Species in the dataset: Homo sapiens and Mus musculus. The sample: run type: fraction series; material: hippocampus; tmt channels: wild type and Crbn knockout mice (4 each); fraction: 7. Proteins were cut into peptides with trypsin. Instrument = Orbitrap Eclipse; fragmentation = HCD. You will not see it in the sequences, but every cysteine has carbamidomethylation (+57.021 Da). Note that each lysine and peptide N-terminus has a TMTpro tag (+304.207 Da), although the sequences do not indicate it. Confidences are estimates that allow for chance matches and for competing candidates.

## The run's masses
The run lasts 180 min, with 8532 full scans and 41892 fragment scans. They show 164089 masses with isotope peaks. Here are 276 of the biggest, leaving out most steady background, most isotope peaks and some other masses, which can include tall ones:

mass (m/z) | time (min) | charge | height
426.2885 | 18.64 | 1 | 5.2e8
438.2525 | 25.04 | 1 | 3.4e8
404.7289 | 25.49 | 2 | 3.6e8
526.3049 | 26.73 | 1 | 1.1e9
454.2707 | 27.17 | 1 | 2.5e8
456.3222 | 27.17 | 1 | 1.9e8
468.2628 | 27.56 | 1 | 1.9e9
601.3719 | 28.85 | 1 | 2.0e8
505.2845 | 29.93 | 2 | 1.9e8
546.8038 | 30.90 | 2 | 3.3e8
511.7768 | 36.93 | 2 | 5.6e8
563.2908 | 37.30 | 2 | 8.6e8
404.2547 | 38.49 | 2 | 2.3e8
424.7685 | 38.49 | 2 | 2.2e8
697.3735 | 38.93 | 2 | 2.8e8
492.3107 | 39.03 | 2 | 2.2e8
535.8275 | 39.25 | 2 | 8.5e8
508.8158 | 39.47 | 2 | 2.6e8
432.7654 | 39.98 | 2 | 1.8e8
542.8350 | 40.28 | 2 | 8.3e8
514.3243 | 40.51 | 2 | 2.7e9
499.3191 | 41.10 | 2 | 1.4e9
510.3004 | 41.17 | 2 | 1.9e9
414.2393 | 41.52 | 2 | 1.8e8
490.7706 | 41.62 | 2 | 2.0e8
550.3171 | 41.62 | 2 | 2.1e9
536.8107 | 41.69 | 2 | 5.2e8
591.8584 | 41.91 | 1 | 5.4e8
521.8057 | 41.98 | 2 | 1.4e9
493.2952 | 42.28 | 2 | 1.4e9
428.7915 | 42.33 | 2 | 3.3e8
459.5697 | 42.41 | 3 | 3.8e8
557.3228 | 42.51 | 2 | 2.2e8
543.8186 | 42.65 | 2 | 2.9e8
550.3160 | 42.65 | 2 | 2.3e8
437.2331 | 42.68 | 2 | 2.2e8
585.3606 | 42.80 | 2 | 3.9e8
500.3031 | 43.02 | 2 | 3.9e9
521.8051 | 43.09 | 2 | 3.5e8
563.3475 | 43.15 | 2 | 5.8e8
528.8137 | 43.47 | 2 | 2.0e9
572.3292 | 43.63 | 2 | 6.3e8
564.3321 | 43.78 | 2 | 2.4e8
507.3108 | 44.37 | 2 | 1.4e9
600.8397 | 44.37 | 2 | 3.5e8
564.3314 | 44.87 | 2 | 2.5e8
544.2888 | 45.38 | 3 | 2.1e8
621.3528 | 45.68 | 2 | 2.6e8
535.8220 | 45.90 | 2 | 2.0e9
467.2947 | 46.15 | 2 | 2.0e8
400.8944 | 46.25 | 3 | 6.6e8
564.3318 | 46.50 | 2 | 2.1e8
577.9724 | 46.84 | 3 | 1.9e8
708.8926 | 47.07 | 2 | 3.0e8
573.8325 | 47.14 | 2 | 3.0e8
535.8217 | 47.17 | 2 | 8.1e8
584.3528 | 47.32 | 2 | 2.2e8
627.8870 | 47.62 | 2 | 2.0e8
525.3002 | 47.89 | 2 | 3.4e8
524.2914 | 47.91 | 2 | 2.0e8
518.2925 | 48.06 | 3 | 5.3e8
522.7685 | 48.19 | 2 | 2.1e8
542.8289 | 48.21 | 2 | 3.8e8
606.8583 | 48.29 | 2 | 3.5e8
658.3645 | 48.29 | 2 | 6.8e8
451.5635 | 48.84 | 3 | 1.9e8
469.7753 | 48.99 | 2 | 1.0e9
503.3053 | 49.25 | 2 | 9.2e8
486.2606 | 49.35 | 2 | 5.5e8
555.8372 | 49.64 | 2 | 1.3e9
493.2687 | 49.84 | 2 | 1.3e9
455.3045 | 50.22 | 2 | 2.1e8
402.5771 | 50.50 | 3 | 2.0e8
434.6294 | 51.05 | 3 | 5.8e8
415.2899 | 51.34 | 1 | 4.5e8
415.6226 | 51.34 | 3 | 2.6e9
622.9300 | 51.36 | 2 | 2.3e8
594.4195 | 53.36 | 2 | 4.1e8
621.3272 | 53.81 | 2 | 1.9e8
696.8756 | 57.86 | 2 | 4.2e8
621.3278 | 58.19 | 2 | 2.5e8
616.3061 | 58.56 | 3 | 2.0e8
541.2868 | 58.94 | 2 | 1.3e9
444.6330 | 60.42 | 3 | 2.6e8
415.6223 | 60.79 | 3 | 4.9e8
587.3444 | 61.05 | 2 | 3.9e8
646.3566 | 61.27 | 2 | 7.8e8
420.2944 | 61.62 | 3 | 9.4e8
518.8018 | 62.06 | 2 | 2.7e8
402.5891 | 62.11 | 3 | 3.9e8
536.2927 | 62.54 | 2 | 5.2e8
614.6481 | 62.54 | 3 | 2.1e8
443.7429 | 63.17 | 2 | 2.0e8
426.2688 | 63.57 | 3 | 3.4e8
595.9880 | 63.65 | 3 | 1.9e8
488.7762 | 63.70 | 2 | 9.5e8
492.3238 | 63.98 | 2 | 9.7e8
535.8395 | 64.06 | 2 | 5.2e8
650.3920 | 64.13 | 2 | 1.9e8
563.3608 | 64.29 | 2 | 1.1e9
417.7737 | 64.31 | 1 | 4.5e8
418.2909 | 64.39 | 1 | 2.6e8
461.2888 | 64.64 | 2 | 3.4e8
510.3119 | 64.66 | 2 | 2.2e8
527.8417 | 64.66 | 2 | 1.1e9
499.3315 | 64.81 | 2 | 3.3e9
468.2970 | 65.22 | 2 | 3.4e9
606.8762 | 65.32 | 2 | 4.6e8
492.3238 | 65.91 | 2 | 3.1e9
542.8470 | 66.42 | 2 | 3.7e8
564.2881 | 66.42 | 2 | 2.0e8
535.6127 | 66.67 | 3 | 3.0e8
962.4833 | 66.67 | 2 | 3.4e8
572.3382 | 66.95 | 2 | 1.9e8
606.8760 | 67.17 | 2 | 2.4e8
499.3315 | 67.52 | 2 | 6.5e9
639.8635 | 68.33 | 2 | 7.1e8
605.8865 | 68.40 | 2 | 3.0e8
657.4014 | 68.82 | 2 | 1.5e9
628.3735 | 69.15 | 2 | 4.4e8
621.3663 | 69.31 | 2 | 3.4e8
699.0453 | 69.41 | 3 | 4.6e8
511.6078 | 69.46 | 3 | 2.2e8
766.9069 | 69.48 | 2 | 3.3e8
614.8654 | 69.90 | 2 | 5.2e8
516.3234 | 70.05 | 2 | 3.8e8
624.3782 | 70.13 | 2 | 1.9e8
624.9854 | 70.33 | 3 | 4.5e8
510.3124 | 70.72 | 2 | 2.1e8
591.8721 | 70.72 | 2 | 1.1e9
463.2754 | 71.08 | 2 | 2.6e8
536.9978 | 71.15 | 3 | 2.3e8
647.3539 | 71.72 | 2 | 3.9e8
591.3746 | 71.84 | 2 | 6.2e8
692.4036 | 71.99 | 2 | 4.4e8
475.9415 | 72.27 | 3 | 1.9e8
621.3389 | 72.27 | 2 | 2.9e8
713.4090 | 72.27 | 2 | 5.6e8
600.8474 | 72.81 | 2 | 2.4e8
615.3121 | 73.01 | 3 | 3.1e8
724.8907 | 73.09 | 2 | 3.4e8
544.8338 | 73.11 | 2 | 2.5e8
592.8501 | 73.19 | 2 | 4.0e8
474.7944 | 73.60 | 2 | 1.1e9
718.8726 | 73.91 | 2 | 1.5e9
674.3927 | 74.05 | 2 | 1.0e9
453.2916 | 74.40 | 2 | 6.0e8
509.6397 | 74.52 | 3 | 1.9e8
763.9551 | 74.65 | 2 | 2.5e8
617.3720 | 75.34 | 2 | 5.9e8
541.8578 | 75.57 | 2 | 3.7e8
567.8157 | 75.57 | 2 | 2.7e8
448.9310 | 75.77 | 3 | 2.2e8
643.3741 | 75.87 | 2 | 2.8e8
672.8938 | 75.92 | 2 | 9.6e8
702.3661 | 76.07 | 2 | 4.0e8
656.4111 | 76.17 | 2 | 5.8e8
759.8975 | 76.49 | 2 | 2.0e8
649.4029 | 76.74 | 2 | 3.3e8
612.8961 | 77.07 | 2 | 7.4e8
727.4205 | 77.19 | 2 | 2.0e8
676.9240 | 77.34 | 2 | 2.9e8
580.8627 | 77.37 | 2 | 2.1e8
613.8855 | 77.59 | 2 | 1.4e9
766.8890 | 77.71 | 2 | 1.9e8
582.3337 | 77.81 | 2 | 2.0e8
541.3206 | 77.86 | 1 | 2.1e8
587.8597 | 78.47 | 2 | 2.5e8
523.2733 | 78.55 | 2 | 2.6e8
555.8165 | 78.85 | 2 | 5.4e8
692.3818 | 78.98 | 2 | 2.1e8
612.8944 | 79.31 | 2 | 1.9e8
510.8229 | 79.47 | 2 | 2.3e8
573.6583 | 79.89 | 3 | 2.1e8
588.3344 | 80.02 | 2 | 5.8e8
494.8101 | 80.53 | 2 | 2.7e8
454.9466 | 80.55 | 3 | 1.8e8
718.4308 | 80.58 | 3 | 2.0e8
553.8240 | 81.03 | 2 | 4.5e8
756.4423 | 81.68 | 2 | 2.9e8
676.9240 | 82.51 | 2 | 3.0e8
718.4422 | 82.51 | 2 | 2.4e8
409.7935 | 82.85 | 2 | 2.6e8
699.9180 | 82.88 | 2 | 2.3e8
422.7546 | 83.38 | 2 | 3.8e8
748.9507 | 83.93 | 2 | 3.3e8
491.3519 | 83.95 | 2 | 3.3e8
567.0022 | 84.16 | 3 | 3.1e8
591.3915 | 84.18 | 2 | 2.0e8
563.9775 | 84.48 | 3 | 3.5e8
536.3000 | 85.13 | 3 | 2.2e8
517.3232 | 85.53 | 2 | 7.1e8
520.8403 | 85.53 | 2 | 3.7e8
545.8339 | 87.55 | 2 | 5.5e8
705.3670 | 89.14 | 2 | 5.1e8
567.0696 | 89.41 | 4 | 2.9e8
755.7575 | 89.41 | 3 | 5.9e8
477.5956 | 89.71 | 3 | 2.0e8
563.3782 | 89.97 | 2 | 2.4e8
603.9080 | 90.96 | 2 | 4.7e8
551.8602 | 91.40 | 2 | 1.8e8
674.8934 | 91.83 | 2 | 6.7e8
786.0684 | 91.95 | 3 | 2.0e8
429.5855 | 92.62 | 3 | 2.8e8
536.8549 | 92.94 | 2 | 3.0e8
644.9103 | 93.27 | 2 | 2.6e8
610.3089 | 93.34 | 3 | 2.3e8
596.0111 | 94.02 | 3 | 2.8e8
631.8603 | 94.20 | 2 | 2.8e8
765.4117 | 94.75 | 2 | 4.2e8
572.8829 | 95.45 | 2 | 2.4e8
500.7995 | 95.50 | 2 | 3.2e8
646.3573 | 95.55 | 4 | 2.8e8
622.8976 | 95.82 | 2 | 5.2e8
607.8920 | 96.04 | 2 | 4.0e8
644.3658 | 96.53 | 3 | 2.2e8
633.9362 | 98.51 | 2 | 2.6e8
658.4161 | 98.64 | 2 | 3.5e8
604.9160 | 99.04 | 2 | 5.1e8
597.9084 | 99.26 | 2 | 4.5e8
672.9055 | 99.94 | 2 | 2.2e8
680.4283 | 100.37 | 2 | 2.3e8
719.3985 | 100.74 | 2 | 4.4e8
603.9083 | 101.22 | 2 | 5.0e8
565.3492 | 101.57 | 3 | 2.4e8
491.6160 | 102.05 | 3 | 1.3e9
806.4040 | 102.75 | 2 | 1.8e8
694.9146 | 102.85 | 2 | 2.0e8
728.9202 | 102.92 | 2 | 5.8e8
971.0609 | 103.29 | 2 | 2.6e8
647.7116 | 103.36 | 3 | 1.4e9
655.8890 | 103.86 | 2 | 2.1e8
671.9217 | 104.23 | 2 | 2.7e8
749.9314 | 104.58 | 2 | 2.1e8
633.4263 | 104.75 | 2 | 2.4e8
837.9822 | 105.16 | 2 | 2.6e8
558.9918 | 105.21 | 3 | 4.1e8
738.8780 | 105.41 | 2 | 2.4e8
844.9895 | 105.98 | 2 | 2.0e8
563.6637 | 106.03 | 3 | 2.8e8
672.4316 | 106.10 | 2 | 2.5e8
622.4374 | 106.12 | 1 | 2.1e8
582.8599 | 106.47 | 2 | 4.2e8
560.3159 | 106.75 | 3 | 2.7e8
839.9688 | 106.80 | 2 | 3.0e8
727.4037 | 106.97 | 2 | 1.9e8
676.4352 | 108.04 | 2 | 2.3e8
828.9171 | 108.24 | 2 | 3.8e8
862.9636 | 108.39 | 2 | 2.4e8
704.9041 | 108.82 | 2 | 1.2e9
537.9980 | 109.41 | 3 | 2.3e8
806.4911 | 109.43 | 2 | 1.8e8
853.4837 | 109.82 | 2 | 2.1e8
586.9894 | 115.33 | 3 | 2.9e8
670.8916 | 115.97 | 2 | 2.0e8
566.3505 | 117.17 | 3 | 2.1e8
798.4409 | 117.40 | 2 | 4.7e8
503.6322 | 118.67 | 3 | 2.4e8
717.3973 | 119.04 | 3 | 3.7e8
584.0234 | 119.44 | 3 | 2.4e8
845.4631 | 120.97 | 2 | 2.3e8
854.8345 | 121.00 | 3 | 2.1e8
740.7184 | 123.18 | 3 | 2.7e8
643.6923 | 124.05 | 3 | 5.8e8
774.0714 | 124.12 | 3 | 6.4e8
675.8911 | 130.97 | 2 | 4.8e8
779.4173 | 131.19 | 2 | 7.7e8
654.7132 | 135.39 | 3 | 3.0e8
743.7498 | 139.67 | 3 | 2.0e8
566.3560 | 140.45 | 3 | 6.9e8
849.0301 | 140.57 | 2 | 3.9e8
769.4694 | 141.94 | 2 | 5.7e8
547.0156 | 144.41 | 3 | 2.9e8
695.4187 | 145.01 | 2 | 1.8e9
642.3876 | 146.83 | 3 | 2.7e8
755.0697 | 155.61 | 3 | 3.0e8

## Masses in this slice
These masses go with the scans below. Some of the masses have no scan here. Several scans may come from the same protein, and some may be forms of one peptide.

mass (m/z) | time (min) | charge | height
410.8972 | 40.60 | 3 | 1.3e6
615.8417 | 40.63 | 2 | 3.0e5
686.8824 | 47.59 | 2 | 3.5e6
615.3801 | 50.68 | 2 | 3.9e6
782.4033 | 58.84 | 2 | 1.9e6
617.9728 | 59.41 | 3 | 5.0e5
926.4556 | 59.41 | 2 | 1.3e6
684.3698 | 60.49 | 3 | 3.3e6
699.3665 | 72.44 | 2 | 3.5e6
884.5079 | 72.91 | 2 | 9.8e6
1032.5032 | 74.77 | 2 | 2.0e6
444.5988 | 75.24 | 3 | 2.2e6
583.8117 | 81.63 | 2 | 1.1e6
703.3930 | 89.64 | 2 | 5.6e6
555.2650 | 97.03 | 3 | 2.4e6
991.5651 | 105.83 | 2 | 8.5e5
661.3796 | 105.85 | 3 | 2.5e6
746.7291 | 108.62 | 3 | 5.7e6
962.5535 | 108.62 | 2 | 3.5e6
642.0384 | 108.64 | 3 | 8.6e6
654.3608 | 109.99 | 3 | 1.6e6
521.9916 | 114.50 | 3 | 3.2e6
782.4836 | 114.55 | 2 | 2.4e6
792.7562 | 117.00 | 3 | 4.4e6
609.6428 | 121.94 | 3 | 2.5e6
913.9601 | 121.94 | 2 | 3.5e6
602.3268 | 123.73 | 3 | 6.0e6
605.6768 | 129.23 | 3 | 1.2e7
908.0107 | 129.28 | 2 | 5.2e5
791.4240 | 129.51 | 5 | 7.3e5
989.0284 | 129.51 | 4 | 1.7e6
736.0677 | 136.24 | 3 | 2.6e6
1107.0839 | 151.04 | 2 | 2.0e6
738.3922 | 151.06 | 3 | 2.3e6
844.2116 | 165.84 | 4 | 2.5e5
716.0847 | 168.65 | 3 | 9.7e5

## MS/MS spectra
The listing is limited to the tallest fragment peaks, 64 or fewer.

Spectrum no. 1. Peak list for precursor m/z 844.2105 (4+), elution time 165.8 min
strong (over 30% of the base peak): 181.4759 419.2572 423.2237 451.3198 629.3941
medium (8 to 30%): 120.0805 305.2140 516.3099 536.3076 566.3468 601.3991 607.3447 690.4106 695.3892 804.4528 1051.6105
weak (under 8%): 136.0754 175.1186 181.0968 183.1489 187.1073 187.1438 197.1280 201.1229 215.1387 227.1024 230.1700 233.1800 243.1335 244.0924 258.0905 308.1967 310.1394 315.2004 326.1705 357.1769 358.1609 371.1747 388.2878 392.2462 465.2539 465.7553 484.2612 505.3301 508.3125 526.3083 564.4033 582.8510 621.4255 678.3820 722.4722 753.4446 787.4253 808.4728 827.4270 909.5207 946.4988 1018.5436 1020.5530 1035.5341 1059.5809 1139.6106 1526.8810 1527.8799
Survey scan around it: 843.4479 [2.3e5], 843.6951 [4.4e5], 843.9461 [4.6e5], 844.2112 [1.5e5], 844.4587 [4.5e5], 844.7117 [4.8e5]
Peptide matches:
1. NPLPPLDLAALEDVSANSLTETLEDK (90%)
Protein: Uncharacterized protein C9orf40 homolog (Q8VCE4)
Assigned peaks: int VS 187.1073, int LT-CO 187.1438, int LT-H2O 197.1280, int SL 201.1229, int LT 215.1387, int LE 243.1335, tag ion 305.2140, int PLP 308.1967, int PLD 326.1705, int LED 358.1609, b1 419.2572, int PPLD 423.2237, y1 451.3198, b2 516.3099, int PPLDL 536.3076, y2 566.3468, a3 601.3991, int PPLDLA 607.3447, b3 629.3941, y3 695.3892, y4 808.4728, y5 909.5207, y6-H2O 1020.5530, b7 1051.6105, y7 1139.6106

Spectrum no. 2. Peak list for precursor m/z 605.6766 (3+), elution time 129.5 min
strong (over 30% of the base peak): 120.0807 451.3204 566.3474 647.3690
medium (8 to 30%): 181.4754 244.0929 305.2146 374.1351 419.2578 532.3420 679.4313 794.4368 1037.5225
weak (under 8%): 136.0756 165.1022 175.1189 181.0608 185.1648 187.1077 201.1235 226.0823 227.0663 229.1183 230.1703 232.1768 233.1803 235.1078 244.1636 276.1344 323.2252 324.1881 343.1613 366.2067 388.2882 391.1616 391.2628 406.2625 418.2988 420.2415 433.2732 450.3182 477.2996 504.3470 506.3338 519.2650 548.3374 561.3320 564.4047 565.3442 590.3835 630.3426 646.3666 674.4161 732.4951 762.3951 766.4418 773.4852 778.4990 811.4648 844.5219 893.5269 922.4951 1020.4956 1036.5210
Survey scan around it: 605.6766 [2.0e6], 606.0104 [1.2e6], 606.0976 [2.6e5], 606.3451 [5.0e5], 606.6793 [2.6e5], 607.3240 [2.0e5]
Peptide matches:
1. NLDFQDVLDK (99%)
Protein: RNA-splicing ligase RtcB homolog (Rtcb, Q99LF4)
Assigned peaks: immonium F 120.0807, int LD-CO 201.1235, int LD 229.1183, int QD 244.0929, int FQ 276.1344, tag ion 305.2146, int QDV 343.1613, int DFQ 391.1616, a1 391.2628, b1 419.2578, y1 451.3204, a2 504.3470, b2 532.3420, y2-H2O 548.3374, y2 566.3474, b3-NH3 630.3426, b3 647.3690, y3 679.4313, a4 766.4418, y4 778.4990, b4 794.4368, y5 893.5269, b5 922.4951, b6-NH3 1020.4956, b6 1037.5225

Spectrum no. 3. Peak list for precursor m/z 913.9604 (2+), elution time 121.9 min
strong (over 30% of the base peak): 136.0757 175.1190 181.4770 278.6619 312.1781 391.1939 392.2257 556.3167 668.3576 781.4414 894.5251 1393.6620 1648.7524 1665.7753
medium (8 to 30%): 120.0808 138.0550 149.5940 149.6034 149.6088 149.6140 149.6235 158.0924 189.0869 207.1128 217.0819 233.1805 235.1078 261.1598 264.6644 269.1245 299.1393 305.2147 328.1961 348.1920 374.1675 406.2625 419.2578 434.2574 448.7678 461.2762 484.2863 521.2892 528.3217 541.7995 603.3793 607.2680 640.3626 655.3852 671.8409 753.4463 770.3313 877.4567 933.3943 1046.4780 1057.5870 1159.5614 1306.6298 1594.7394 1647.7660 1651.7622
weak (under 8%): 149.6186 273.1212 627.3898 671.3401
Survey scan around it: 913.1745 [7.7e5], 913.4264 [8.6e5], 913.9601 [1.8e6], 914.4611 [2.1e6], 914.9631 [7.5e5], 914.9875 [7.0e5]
Peptide matches:
1. ESFLLYYSESER (99%)
Protein: Pleckstrin homology domain-containing family D member 1 (Plekhd1, B2RPU2)
Assigned peaks: immonium F 120.0808, immonium Y 136.0757, y1-NH3 158.0924, y1 175.1190, int SE-CO 189.0869, int SF-CO 207.1128, int SE 217.0819, int SF 235.1078, int FL 261.1598, tag ion 305.2147, int SFL 348.1920, y3-NH3 374.1675, y3 391.1939, a1 406.2625, b1 434.2574, int SFLL 461.2762, b2 521.2892, y5 607.2680, a3 640.3626, b3 668.3576, a4 753.4463, y6 770.3313, b4 781.4414, b5 894.5251, y7 933.3943, y8 1046.4780, b6 1057.5870, y9 1159.5614, y10 1306.6298, y11 1393.6620

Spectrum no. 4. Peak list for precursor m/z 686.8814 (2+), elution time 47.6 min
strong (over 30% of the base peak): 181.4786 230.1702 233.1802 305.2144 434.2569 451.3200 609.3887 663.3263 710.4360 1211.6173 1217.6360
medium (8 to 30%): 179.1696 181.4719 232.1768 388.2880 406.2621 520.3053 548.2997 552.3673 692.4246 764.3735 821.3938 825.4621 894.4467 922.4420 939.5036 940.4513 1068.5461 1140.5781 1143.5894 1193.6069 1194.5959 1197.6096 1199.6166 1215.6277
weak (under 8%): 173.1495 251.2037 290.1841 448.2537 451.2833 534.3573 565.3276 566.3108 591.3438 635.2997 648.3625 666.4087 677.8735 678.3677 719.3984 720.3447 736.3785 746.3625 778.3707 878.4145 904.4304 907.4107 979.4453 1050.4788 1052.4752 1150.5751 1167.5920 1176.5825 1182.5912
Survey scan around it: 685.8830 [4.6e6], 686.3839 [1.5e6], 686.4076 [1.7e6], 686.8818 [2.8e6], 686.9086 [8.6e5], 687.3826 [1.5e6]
Peptide matches:
1. ENDTGTK (99%)
Protein: Rho guanine nucleotide exchange factor 12 (Arhgef12, Q8R4H2)
Assigned peaks: tag ion 305.2144, a1 406.2621, b1 434.2569, y1 451.3200, a2 520.3053, y2-H2O 534.3573, b2 548.2997, y2 552.3673, y3 609.3887, b3 663.3263, p-H2O²⁺ 677.8735, p-NH3²⁺ 678.3677, y4-H2O 692.4246, y4 710.4360, a4 736.3785, b4-H2O 746.3625, b4 764.3735, b5 821.3938, y5 825.4621, a6 894.4467, b6-H2O 904.4304, b6 922.4420, y6 939.5036

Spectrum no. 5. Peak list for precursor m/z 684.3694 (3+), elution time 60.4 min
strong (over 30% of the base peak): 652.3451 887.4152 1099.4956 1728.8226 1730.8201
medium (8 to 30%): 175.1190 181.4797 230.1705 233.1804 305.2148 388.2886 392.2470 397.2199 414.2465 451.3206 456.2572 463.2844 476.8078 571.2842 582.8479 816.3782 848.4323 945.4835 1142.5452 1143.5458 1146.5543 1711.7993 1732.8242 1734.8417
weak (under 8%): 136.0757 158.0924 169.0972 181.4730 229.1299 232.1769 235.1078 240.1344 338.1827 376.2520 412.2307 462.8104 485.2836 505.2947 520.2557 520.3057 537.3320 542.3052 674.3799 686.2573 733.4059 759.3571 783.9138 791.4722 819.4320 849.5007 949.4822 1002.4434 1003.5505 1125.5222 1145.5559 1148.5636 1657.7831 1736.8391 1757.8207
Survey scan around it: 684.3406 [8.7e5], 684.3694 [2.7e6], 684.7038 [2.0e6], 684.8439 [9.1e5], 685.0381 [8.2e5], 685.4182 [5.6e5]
Peptide matches:
1. SQKPDAGGCGAPAAR (99%)
Protein: TBC1 domain family member 4 (Tbc1d4, Q8BYJ6)
Assigned peaks: y1-NH3 158.0924, int AP 169.0972, y1 175.1190, y2-NH3 229.1299, int APA 240.1344, tag ion 305.2148, b1 392.2470, y4-NH3 397.2199, y4 414.2465, b3²⁺ 476.8078, y5 485.2836, b2 520.3057, y6 542.3052, b5²⁺ 582.8479, y8 759.3571, b10²⁺ 783.9138, y9 816.3782, b11²⁺ 819.4320, y10 887.4152, y11 1002.4434, y12 1099.4956

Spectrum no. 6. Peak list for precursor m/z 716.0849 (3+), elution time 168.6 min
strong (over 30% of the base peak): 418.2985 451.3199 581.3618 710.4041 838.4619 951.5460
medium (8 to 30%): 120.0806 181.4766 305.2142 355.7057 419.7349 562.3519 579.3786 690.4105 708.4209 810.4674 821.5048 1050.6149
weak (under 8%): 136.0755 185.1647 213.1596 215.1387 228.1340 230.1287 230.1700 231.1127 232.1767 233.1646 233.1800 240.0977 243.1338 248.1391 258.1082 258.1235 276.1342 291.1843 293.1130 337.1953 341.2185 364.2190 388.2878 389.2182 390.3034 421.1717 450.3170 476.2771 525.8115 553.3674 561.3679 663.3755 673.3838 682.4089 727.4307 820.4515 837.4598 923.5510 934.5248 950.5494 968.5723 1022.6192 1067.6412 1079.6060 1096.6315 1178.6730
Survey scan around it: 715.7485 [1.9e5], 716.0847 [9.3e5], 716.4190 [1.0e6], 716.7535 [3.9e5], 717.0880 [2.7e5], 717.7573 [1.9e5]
Peptide matches:
1. LYEQLVQFIEQK (99%)
Protein: Acyl-CoA dehydrogenase family member 10 (Acad10, Q8K370)
Assigned peaks: immonium F 120.0806, immonium Y 136.0755, int LV-CO 185.1647, int LV 213.1596, int IE-CO 215.1387, int VQ 228.1340, int EQ-H2O 240.0977, int IE 243.1338, int QF-CO 248.1391, int EQ 258.1082, int QF 276.1342, int YE 293.1130, tag ion 305.2142, int QLV 341.2185, int QFI 389.2182, a1 390.3034, b1 418.2985, int YEQ 421.1717, y1 451.3199, y5-NH3²⁺ 476.2771, a2 553.3674, y2-H2O 561.3679, y2-NH3 562.3519, y2 579.3786, b2 581.3618, a3 682.4089, y3-H2O 690.4105, y3 708.4209, b3 710.4041, a4 810.4674, b4-H2O 820.4515, y4 821.5048, b4 838.4619, a5 923.5510, b5-NH3 934.5248, b5 951.5460, y5 968.5723, a6 1022.6192, b6 1050.6149, y6-NH3 1079.6060, y6 1096.6315, b7 1178.6730

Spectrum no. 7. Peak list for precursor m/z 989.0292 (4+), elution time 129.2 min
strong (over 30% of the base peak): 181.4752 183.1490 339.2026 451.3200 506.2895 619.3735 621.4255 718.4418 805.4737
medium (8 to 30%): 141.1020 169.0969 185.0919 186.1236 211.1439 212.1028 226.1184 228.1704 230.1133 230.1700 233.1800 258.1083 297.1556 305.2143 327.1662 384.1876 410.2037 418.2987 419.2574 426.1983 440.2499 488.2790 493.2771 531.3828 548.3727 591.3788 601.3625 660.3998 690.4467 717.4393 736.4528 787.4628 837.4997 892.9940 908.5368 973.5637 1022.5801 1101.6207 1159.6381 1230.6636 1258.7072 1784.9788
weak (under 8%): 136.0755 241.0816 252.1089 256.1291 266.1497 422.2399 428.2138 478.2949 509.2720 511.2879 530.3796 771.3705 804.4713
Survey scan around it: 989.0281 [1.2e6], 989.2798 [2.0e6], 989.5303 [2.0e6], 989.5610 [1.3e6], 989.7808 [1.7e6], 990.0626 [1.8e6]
Peptide matches:
1. NSLVSPAQEPAPLQTAMEPQTTVVHNATDGIK (99%)
Protein: Calcium/calmodulin-dependent protein kinase type II subunit gamma (Camk2g, Q923T9)
Assigned peaks: int PA-CO 141.1020, int PA 169.0969, int PL-CO 183.1490, int SP 185.0919, int PL 211.1439, int QT-H2O 212.1028, int PQ 226.1184, int QT 230.1133, int HN 252.1089, int SPA 256.1291, int QE 258.1083, int PAP 266.1497, int PAQ 297.1556, tag ion 305.2143, int PQT 327.1662, int PLQ 339.2026, int SPAQ 384.1876, b1 419.2574, int PAQE 426.1983, int PQTT 428.2138, int PLQT 440.2499, y1 451.3200, a2 478.2949, b2-H2O 488.2790, b2 506.2895, int PLQTA 511.2879, a3 591.3788, b3-H2O 601.3625, b3 619.3735, y3 621.4255, a4 690.4467, b4 718.4418, y4 736.4528, b5-H2O 787.4628, b5 805.4737, y5 837.4997, y14²⁺ 892.9940, y6 908.5368, b7 973.5637, y7 1022.5801, b8 1101.6207, y8 1159.6381, b9 1230.6636, y9 1258.7072, y14 1784.9788

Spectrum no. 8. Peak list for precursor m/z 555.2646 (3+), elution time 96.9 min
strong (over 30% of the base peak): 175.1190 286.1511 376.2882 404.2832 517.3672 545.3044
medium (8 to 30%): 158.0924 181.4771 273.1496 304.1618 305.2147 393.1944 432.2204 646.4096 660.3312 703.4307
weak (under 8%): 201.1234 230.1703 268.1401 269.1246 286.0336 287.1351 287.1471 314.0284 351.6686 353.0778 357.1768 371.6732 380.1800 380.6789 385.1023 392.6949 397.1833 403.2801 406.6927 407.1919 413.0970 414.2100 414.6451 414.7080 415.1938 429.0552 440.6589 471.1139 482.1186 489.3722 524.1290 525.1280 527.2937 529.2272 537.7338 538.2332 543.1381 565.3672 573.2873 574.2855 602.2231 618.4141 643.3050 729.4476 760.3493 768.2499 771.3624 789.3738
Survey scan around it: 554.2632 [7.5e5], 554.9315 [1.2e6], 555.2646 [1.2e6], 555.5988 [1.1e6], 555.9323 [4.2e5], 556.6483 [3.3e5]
Peptide matches: no confident match

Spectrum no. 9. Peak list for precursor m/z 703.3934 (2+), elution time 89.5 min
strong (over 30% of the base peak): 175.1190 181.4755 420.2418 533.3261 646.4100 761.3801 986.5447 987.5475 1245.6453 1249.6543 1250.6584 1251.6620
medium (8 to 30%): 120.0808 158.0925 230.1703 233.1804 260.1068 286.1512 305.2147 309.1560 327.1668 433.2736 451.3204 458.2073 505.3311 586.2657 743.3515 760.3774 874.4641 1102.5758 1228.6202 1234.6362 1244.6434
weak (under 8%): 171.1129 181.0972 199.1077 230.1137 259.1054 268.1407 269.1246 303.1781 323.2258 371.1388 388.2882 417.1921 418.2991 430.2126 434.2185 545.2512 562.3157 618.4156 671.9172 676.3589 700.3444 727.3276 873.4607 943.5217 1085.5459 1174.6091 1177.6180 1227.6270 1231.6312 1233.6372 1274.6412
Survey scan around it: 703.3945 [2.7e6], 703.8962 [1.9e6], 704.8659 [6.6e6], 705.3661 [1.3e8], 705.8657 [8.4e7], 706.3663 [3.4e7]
Peptide matches:
1. DIIPTQMQR (99%)
Protein: Rho guanine nucleotide exchange factor 12 (Arhgef12, Q8R4H2)
Assigned peaks: y1-NH3 158.0925, y1 175.1190, y2-NH3 286.1512, y2 303.1781, tag ion 305.2147, int PTQ-H2O 309.1560, int PTQ 327.1668, y3-NH3 417.1921, b1 420.2418, y3 434.2185, int PTQM 458.2073, a2 505.3311, b2 533.3261, y4-NH3 545.2512, int PTQMQ 586.2657, a3 618.4156, b3 646.4100, y6-NH3 743.3515, y6 760.3774, y7 873.4607, y8 986.5447

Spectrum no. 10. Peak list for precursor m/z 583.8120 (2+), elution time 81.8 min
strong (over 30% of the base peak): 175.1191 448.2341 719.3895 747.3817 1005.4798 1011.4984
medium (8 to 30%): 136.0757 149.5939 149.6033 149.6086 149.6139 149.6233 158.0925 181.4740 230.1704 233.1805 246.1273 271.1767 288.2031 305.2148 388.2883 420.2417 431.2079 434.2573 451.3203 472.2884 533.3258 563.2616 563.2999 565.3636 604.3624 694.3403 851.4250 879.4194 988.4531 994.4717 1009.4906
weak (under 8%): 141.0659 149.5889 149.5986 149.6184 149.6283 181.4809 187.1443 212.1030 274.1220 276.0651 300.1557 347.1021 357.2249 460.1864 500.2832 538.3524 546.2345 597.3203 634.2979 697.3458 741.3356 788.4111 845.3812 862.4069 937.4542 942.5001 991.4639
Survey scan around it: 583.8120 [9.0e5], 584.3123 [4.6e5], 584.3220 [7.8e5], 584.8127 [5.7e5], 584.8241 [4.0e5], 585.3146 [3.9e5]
Peptide matches:
1. N(deam)LADCLR (99%)
Protein: Proteasome subunit beta type-2 (Psmb2, Q9R1P3)
Assigned peaks: y1-NH3 158.0925, y1 175.1191, int CL-CO 246.1273, y2-NH3 271.1767, int CL 274.1220, int DC 276.0651, y2 288.2031, int LAD 300.1557, tag ion 305.2148, int ADC 347.1021, b1 420.2417, y3-NH3 431.2079, y3 448.2341, int LADC 460.1864, b2 533.3258, y4-NH3 546.2345, y4 563.2616, b3 604.3624, y5 634.2979, b4 719.3895, y6 747.3817, a5 851.4250, b5 879.4194

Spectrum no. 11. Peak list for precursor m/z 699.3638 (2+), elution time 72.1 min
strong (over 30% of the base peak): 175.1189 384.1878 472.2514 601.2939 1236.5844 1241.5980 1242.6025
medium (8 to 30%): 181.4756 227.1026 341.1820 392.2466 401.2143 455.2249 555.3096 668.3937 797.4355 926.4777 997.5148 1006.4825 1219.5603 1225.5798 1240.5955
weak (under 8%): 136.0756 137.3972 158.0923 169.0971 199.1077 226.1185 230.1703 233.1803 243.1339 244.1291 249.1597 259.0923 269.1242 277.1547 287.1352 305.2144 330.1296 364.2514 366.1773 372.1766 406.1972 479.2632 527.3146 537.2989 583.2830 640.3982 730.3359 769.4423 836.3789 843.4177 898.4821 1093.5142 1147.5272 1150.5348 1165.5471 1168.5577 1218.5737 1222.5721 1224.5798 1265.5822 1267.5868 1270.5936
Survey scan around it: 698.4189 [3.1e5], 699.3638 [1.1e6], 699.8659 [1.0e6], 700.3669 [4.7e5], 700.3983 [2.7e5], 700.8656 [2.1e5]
Peptide matches:
1. SYLEEAPER (99%)
Protein: Rho guanine nucleotide exchange factor 12 (Arhgef12, Q8R4H2)
Assigned peaks: immonium Y 136.0756, y1-NH3 158.0923, int AP 169.0971, y1 175.1189, int PE-CO 199.1077, int PE 227.1026, int LE 243.1339, int YL-CO 249.1597, int EE 259.0923, int YL 277.1547, y2-NH3 287.1352, tag ion 305.2144, int EEA 330.1296, a1 364.2514, int LEE 372.1766, y3-NH3 384.1878, b1 392.2466, y3 401.2143, int YLE 406.1972, y4-NH3 455.2249, y4 472.2514, a2 527.3146, b2-H2O 537.2989, b2 555.3096, y5-H2O 583.2830, y5 601.2939, a3 640.3982, b3 668.3937, y6 730.3359, a4 769.4423, b4 797.4355, y7 843.4177, a5 898.4821, b5 926.4777, b6 997.5148, y8 1006.4825

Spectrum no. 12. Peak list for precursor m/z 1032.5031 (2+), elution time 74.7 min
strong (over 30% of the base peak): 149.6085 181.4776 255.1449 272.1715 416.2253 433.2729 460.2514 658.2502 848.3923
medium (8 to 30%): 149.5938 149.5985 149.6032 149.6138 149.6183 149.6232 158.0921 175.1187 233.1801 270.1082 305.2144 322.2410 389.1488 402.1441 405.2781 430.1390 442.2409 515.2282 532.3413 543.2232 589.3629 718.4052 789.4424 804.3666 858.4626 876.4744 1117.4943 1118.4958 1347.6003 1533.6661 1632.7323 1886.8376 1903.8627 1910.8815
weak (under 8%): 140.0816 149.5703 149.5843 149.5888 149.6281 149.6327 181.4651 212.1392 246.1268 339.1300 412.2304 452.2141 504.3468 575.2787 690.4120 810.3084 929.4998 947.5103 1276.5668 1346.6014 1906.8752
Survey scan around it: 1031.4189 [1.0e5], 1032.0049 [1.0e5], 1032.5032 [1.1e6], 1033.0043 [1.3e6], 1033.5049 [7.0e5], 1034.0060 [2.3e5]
Peptide matches:
1. QVGEASAPGDCLDSTPR (99%)
Protein: Rho guanine nucleotide exchange factor 12 (Arhgef12, Q8R4H2)
Assigned peaks: y1-NH3 158.0921, y1 175.1187, y2-NH3 255.1449, int PGD 270.1082, y2 272.1715, tag ion 305.2144, int DCL 389.1488, a1 405.2781, int PGDC 430.1390, b1 433.2729, y4-H2O 442.2409, y4 460.2514, a2 504.3468, b2 532.3413, int PGDCL 543.2232, y5 575.2787, b3 589.3629, int PGDCLD 658.2502, a4 690.4120, b4 718.4052, b5 789.4424, y7 848.3923, b6-H2O 858.4626, b6 876.4744, b7-H2O 929.4998, b7 947.5103, y10 1117.4943, y10 M+1 1118.4958, y13 1346.6014

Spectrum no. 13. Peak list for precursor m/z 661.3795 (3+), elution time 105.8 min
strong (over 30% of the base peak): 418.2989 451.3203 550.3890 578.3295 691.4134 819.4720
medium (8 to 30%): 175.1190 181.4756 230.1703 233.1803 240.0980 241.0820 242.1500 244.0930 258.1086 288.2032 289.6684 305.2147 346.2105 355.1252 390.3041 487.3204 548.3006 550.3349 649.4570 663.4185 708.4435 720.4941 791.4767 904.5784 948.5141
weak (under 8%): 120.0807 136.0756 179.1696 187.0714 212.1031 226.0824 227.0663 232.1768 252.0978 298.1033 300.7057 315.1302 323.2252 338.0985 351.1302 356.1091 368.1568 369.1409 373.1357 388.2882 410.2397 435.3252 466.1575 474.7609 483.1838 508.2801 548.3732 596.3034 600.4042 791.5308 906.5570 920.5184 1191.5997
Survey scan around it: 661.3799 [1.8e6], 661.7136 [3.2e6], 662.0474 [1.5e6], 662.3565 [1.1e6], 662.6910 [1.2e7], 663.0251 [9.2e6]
Peptide matches:
1. LCLQEQDAAVVK (99%)
Protein: Mitotic spindle assembly checkpoint protein MAD1 (Mad1l1, Q9WTX8)
Assigned peaks: int DA 187.0714, int QE-H2O 240.0980, int LQ 242.1500, int QD 244.0930, int QE 258.1086, tag ion 305.2147, int QDA 315.1302, int EQD-H2O 355.1252, int EQD 373.1357, a1 390.3041, b1 418.2989, y1 451.3203, a2 550.3349, y2 550.3890, b2 578.3295, y3 649.4570, a3 663.4185, b3 691.4134, y4 720.4941, a4 791.4767, y5 791.5308, b4 819.4720, y6 906.5570, a5 920.5184, b5 948.5141, b7 1191.5997

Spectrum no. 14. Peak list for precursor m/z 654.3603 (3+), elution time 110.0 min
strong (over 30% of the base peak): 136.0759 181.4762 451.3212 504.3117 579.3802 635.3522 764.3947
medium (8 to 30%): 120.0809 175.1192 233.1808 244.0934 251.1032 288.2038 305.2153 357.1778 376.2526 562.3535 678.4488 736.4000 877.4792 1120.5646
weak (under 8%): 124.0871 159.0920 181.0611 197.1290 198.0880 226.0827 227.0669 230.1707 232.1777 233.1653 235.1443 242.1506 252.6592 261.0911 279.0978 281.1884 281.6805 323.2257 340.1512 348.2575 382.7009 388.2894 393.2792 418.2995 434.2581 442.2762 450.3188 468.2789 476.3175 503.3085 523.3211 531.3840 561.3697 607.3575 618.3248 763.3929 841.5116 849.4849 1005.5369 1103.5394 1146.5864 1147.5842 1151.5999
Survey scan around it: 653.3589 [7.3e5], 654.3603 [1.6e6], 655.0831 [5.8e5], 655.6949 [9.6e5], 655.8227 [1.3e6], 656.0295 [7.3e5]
Peptide matches:
1. AQMELQDYVQK (99%)
Protein: Nuclear receptor subfamily 2 group C member 2 (Nr2c2, P49117)
Assigned peaks: immonium Y 136.0759, int LQ 242.1506, int QD 244.0934, int DY-CO 251.1032, int ME 261.0911, int DY 279.0978, y2-NH3²⁺ 281.6805, tag ion 305.2153, a1 348.2575, int LQD 357.1778, b1 376.2526, y1 451.3212, a2 476.3175, b2 504.3117, y2-H2O 561.3697, y2-NH3 562.3535, y2 579.3802, a3 607.3575, b3-NH3 618.3248, b3 635.3522, y3 678.4488, a4 736.4000, b4 764.3947, y4 841.5116, a5 849.4849, b5 877.4792, b6 1005.5369, b7-NH3 1103.5394, b7 1120.5646

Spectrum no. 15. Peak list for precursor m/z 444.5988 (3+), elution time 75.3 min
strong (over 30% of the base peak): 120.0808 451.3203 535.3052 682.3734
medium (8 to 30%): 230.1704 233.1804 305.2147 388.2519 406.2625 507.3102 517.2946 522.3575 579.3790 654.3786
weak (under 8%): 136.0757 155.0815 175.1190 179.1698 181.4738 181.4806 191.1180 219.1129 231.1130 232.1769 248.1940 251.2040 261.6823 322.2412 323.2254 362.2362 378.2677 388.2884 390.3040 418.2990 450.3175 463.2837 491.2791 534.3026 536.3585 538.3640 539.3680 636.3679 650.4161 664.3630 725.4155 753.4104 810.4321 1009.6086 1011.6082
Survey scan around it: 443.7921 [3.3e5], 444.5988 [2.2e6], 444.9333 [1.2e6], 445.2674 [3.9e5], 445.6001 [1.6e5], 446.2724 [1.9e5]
Peptide matches:
1. TEFAGAK (99%)
Protein: Mitochondrial import inner membrane translocase subunit TIM44 (Timm44, O35857)
Assigned peaks: immonium F 120.0808, int FA-CO 191.1180, int FA 219.1129, y2²⁺ 261.6823, tag ion 305.2147, a1 378.2677, b1 406.2625, y1 451.3203, a2 507.3102, b2-H2O 517.2946, y2 522.3575, b2 535.3052, y3 579.3790, y4 650.4161, a3 654.3786, b3-H2O 664.3630, b3 682.3734, a4 725.4155, b4 753.4104, b5 810.4321

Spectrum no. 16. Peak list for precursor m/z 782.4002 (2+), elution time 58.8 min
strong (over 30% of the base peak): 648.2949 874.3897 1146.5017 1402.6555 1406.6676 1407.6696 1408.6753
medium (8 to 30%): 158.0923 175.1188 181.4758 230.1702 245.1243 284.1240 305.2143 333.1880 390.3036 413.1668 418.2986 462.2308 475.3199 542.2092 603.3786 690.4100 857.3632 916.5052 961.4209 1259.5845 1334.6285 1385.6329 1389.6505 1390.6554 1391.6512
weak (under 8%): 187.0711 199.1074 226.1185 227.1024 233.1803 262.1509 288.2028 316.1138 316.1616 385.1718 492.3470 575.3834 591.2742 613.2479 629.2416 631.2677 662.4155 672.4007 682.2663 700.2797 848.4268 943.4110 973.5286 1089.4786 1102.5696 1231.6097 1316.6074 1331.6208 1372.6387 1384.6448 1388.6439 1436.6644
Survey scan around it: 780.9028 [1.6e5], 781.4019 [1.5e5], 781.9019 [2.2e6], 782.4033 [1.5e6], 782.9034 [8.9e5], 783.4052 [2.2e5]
Peptide matches:
1. LGQSPEGEEASR (99%)
Protein: Calcium/calmodulin-dependent protein kinase type 1B (Pnck, Q9QYK9)
Assigned peaks: y1-NH3 158.0923, y1 175.1188, int EG 187.0711, int PE-CO 199.1074, int PE 227.1024, y2-NH3 245.1243, y2 262.1509, int PEG 284.1240, tag ion 305.2143, int EGE 316.1138, y3-NH3 316.1616, y3 333.1880, a1 390.3036, int PEGE 413.1668, b1 418.2986, y4 462.2308, b2 475.3199, int PEGEE 542.2092, a3 575.3834, y5 591.2742, b3 603.3786, int PEGEEA 613.2479, y6-NH3 631.2677, y6 648.2949, a4 662.4155, b4-H2O 672.4007, b4 690.4100, y8-NH3 857.3632, y8 874.3897, b6 916.5052, y9-H2O 943.4110, y9 961.4209, b7 973.5286, y10 1089.4786, b8 1102.5696, y11 1146.5017, b9 1231.6097

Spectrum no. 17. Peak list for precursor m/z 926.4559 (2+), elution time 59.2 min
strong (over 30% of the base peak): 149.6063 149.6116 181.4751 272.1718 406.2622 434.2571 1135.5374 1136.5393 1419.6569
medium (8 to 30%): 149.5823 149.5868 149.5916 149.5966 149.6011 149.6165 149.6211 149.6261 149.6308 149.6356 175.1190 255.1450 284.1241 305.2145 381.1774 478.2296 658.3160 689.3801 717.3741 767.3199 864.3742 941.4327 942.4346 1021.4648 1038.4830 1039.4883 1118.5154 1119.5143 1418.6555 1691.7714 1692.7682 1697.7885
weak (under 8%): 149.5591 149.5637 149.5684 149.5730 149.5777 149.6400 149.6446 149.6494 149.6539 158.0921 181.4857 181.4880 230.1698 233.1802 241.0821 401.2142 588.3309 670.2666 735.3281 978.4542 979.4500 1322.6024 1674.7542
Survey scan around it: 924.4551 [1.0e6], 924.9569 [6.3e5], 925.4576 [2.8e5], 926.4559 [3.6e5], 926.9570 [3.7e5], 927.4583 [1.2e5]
Peptide matches:
1. EPGEPPPGEQEEPR (99%)
Protein: Uncharacterized protein C9orf40 homolog (Q8VCE4)
Assigned peaks: y1-NH3 158.0921, y1 175.1190, y2-NH3 255.1450, y2 272.1718, int PGE 284.1241, tag ion 305.2145, int PGEP 381.1774, y3 401.2142, a1 406.2622, b1 434.2571, int PGEPP 478.2296, b3 588.3309, y5 658.3160, int PGEQEE 670.2666, a4 689.3801, b4 717.3741, y8 941.4327, y8 M+1 942.4346, y9-NH3 1021.4648, y9 1038.4830, y9 M+1 1039.4883, y10-NH3 1118.5154, y10 1135.5374, y10 M+1 1136.5393, y13 1418.6555

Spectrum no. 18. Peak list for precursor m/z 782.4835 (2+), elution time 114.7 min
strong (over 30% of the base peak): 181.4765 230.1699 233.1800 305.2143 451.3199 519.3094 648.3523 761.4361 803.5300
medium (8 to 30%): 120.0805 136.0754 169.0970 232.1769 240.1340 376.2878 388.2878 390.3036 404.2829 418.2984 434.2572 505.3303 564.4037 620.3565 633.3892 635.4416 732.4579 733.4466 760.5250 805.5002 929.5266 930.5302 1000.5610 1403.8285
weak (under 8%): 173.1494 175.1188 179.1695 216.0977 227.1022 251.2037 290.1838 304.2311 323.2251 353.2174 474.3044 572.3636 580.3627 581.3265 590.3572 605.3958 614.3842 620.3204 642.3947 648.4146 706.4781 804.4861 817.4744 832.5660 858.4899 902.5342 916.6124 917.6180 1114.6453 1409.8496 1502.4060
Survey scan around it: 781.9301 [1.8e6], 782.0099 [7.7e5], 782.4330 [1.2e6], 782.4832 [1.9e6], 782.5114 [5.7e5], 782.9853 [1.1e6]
Peptide matches:
1. VDELPAALK (99%)
Protein: Protein GOLM2 (Golm2, Q6P2L7)
Assigned peaks: int PA 169.0970, int PAA 240.1340, tag ion 305.2143, int LPAA 353.2174, a1 376.2878, b1 404.2829, y1 451.3199, b2 519.3094, y2 564.4037, a3 620.3565, y3 635.4416, b3 648.3523, y4 706.4781, a4 733.4466, b4 761.4361, y5 803.5300, b5 858.4899, y6 916.6124, b6 929.5266, b6 M+1 930.5302, b7 1000.5610

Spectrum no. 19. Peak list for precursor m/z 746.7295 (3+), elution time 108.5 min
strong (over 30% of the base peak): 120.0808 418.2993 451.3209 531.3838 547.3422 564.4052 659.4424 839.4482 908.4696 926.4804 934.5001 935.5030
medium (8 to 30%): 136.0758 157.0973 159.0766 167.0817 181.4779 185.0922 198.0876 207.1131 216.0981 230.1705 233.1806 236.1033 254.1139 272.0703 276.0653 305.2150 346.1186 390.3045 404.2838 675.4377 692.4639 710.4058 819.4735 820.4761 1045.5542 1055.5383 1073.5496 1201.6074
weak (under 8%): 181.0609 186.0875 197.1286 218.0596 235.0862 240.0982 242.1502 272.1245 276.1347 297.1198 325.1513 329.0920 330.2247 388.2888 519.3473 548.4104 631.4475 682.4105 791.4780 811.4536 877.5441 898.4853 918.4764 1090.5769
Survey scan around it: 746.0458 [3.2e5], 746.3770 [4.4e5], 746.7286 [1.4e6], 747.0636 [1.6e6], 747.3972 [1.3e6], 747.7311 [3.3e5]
Peptide matches:
1. LEYESFQCGQQIK (99%)
Protein: Protein GOLM2 (Golm2, Q6P2L7)
Assigned peaks: immonium F 120.0808, immonium Y 136.0758, int GQ 186.0875, int CG 218.0596, int QI 242.1502, int FQ 276.1347, tag ion 305.2150, int QCG 346.1186, a1 390.3045, b1 418.2993, y1 451.3209, a2 519.3473, b2 547.3422, y2 564.4052, y3-NH3 675.4377, a3 682.4105, y3 692.4639, b3 710.4058, a4 811.4536, b4 839.4482, y5 877.5441, a5 898.4853, b5-H2O 908.4696, b5 926.4804, a6 1045.5542, b6-H2O 1055.5383, b6 1073.5496, b7 1201.6074

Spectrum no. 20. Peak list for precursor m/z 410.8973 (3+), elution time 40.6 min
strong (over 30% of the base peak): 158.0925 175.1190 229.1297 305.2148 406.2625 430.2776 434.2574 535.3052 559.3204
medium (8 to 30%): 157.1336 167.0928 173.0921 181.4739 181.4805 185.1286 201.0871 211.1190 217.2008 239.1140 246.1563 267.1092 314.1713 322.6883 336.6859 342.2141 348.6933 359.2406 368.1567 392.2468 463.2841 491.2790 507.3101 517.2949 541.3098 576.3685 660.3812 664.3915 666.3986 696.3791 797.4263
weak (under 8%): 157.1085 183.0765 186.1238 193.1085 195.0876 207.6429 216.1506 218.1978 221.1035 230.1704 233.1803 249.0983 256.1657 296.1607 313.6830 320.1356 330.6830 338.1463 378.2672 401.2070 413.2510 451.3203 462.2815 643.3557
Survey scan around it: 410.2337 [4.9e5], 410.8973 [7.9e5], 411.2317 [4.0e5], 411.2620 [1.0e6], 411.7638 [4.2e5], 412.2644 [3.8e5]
Peptide matches:
1. ETHEALAR (99%)
Protein: Mitotic spindle assembly checkpoint protein MAD1 (Mad1l1, Q9WTX8)
Assigned peaks: y1-H2O 157.1085, int AL-CO 157.1336, y1-NH3 158.0925, int EA-CO 173.0921, y1 175.1190, int EA-H2O 183.0765, int AL 185.1286, int EA 201.0871, int TH-CO 211.1190, int TH-H2O 221.1035, y2-NH3 229.1297, int TH 239.1140, y2 246.1563, int HE-H2O 249.0983, int ALA 256.1657, int HE 267.1092, int EAL-H2O 296.1607, tag ion 305.2148, int EAL 314.1713, int HEA-H2O 320.1356, b3²⁺ 336.6859, int HEA 338.1463, y3-NH3 342.2141, y6²⁺ 348.6933, y3 359.2406, int THE 368.1567, b4²⁺ 401.2070, a1 406.2625, y4-NH3 413.2510, y4 430.2776, b1 434.2574, a2 507.3101, b2-H2O 517.2949, b2 535.3052, y5-H2O 541.3098, y5 559.3204, y6 696.3791, y7 797.4263

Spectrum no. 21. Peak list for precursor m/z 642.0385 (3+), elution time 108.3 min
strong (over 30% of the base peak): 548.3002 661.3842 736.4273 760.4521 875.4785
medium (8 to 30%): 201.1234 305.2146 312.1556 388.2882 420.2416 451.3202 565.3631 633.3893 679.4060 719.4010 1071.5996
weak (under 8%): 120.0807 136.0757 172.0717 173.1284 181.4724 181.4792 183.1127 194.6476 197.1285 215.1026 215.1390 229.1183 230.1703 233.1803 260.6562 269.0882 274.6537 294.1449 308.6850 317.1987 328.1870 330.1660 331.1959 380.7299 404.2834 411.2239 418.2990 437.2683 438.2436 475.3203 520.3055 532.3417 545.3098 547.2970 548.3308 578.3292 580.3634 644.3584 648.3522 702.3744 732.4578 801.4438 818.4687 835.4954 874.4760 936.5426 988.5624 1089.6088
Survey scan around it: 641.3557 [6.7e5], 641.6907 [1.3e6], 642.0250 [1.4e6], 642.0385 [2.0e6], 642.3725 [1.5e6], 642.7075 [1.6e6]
Peptide matches:
1. DQIVDLTVGNNK (99%)
Protein: Keratin, type I cytoskeletal 9 (KRT9, P35527, Homo sapiens) (or a close relative), a common contaminant
Assigned peaks: int GN 172.0717, int TV-CO 173.1284, int TV-H2O 183.1127, int LT-H2O 197.1285, int TV 201.1234, int VD 215.1026, int LT 215.1390, int DL 229.1183, tag ion 305.2146, int DLT-H2O 312.1556, int IVD 328.1870, int DLT 330.1660, b1 420.2416, y1 451.3202, a2 520.3055, b2 548.3002, y2-NH3 548.3308, y2 565.3631, a3 633.3893, b3-NH3 644.3584, b3 661.3842, y3 679.4060, y4-NH3 719.4010, a4 732.4578, y4 736.4273, b4 760.4521, y5-NH3 818.4687, y5 835.4954, b5 875.4785, y6 936.5426, b6 988.5624, b7-H2O 1071.5996, b7 1089.6088

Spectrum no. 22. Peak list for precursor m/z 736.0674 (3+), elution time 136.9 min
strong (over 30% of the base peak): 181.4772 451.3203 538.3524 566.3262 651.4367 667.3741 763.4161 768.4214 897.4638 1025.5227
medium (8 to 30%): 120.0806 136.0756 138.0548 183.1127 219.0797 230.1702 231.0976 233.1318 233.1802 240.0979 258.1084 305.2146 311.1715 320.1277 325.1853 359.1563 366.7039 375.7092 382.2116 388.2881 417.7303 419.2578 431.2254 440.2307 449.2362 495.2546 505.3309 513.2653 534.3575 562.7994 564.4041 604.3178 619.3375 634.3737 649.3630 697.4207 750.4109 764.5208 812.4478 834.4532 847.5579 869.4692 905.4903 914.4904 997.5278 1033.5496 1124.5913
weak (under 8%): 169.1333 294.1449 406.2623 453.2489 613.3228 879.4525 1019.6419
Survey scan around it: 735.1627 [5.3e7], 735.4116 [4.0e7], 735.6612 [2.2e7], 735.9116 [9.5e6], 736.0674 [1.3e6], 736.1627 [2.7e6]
Peptide matches:
1. TVEEAAQLALDYM(ox)K (99%)
Protein: Isoaspartyl peptidase/L-asparaginase (Asrgl1, Q8C0M9)
Assigned peaks: immonium Y 136.0756, tag ion 305.2146, b1 406.2623, y1 451.3203, b2 505.3309, y2-CH4SO 534.3575, b3 634.3737, y3-CH4SO 697.4207, b4 763.4161, y4-CH4SO 812.4478, b5 834.4532, b6 905.4903, b7 1033.5496
Looks chimeric with: NFTTEQVTAM(ox)LLSK (3+, m/z 736.41): y2 538.3524, b2 566.3262, y3 651.4367, b3 667.3741, y4 764.5208, b4 768.4214, b5 897.4638, b6 1025.5227, b7 1124.5913

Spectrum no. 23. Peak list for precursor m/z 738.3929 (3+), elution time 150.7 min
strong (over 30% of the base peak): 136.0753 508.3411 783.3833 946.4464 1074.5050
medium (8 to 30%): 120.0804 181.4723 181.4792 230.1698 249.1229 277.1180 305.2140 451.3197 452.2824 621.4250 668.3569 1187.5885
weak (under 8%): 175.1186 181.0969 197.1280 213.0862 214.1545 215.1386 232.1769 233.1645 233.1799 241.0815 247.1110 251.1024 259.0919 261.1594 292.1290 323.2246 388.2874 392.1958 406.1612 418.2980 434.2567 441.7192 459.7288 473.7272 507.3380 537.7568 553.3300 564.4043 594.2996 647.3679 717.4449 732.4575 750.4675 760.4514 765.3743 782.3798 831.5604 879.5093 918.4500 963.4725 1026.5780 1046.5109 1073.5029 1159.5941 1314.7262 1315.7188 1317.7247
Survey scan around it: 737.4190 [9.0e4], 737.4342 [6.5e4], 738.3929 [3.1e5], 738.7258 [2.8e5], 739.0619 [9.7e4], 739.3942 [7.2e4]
Peptide matches:
1. FTDDYQLFEELGK (99%)
Protein: Calcium/calmodulin-dependent protein kinase type II subunit gamma (Camk2g, Q923T9)
Assigned peaks: immonium F 120.0804, immonium Y 136.0753, int LF-CO 233.1645, int EE-H2O 241.0815, int FE-CO 249.1229, int EE 259.0919, int LF 261.1594, int FE 277.1180, int YQ 292.1290, tag ion 305.2140, int FEE 406.1612, y1 451.3197, b1 452.2824, y2 508.3411, b2 553.3300, y3 621.4250, b3 668.3569, y4-H2O 732.4575, y4 750.4675, b4-H2O 765.3743, b4 783.3833, y5 879.5093, a5 918.4500, b5 946.4464, y6 1026.5780, a6 1046.5109, b6 1074.5050, a7 1159.5941, b7 1187.5885

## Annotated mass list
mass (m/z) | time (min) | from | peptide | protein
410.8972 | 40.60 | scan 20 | ETHEALAR | Mad1l1
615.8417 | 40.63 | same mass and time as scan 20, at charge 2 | ETHEALAR | Mad1l1
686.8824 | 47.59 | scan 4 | ENDTGTK | Arhgef12
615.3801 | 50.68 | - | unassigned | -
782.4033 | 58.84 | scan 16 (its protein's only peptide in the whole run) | LGQSPEGEEASR | Pnck (rests on one peptide)
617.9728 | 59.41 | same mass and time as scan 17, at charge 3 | EPGEPPPGEQEEPR | Uncharacterized protein C9orf40 homolog (Q8VCE4)
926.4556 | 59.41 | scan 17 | EPGEPPPGEQEEPR | Uncharacterized protein C9orf40 homolog (Q8VCE4)
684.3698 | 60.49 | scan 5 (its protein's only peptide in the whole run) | SQKPDAGGCGAPAAR | Tbc1d4 (rests on one peptide)
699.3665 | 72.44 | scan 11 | SYLEEAPER | Arhgef12
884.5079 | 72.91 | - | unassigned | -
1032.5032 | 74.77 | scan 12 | QVGEASAPGDCLDSTPR | Arhgef12
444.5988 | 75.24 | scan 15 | TEFAGAK | Timm44
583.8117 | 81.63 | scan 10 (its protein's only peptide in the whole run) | N(deam)LADCLR | Psmb2 (rests on one peptide)
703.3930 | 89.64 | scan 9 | DIIPTQMQR | Arhgef12
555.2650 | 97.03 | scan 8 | unassigned | -
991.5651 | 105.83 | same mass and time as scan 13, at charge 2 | LCLQEQDAAVVK | Mad1l1
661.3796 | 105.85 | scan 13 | LCLQEQDAAVVK | Mad1l1
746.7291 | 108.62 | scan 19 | LEYESFQCGQQIK | Golm2
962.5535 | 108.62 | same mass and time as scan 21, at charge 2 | DQIVDLTVGNNK | KRT9 of Homo sapiens (or a close relative), a contaminant
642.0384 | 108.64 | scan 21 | DQIVDLTVGNNK | KRT9 of Homo sapiens (or a close relative), a contaminant
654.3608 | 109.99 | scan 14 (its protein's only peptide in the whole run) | AQMELQDYVQK | Nr2c2 (rests on one peptide)
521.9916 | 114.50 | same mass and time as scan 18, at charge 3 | VDELPAALK | Golm2
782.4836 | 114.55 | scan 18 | VDELPAALK | Golm2
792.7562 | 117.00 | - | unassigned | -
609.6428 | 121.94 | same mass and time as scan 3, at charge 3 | ESFLLYYSESER | Plekhd1
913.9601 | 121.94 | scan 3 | ESFLLYYSESER | Plekhd1
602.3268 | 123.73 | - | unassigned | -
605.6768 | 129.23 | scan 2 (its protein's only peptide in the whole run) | NLDFQDVLDK | Rtcb (rests on one peptide)
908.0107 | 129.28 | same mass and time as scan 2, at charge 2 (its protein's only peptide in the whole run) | NLDFQDVLDK | Rtcb (rests on one peptide)
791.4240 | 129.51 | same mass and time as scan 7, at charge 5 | NSLVSPAQEPAPLQTAMEPQTTVVHNATDGIK | Camk2g
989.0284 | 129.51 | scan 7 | NSLVSPAQEPAPLQTAMEPQTTVVHNATDGIK | Camk2g
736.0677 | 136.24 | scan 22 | TVEEAAQLALDYM(ox)K | Asrgl1
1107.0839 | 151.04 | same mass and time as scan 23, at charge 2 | FTDDYQLFEELGK | Camk2g
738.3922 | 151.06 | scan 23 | FTDDYQLFEELGK | Camk2g
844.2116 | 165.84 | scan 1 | NPLPPLDLAALEDVSANSLTETLEDK | Uncharacterized protein C9orf40 homolog (Q8VCE4)
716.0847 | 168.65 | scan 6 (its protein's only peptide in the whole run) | LYEQLVQFIEQK | Acad10 (rests on one peptide)

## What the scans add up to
- Scans 1 and 17: 2 peptides of Uncharacterized protein C9orf40 homolog (Q8VCE4). These scans cover residues 76-89 and 128-153 of its 163 residues.
- Scans 4, 9, 11 and 12: 4 peptides of Rho guanine nucleotide exchange factor 12 (Arhgef12, Q8R4H2). These scans cover residues 318-326, 682-705 and 928-936 of its 1543 residues.
- Scans 7 and 23: 2 peptides of Calcium/calmodulin-dependent protein kinase type II subunit gamma (Camk2g, Q923T9). These scans cover residues 10-22 and 348-379 of its 529 residues.
- Scans 13 and 20: 2 peptides of Mitotic spindle assembly checkpoint protein MAD1 (Mad1l1, Q9WTX8). These scans cover residues 232-243 and 388-395 of its 717 residues.
- Scans 18 and 19: 2 peptides of Protein GOLM2 (Golm2, Q6P2L7). These scans cover residues 158-170 and 261-269 of its 435 residues.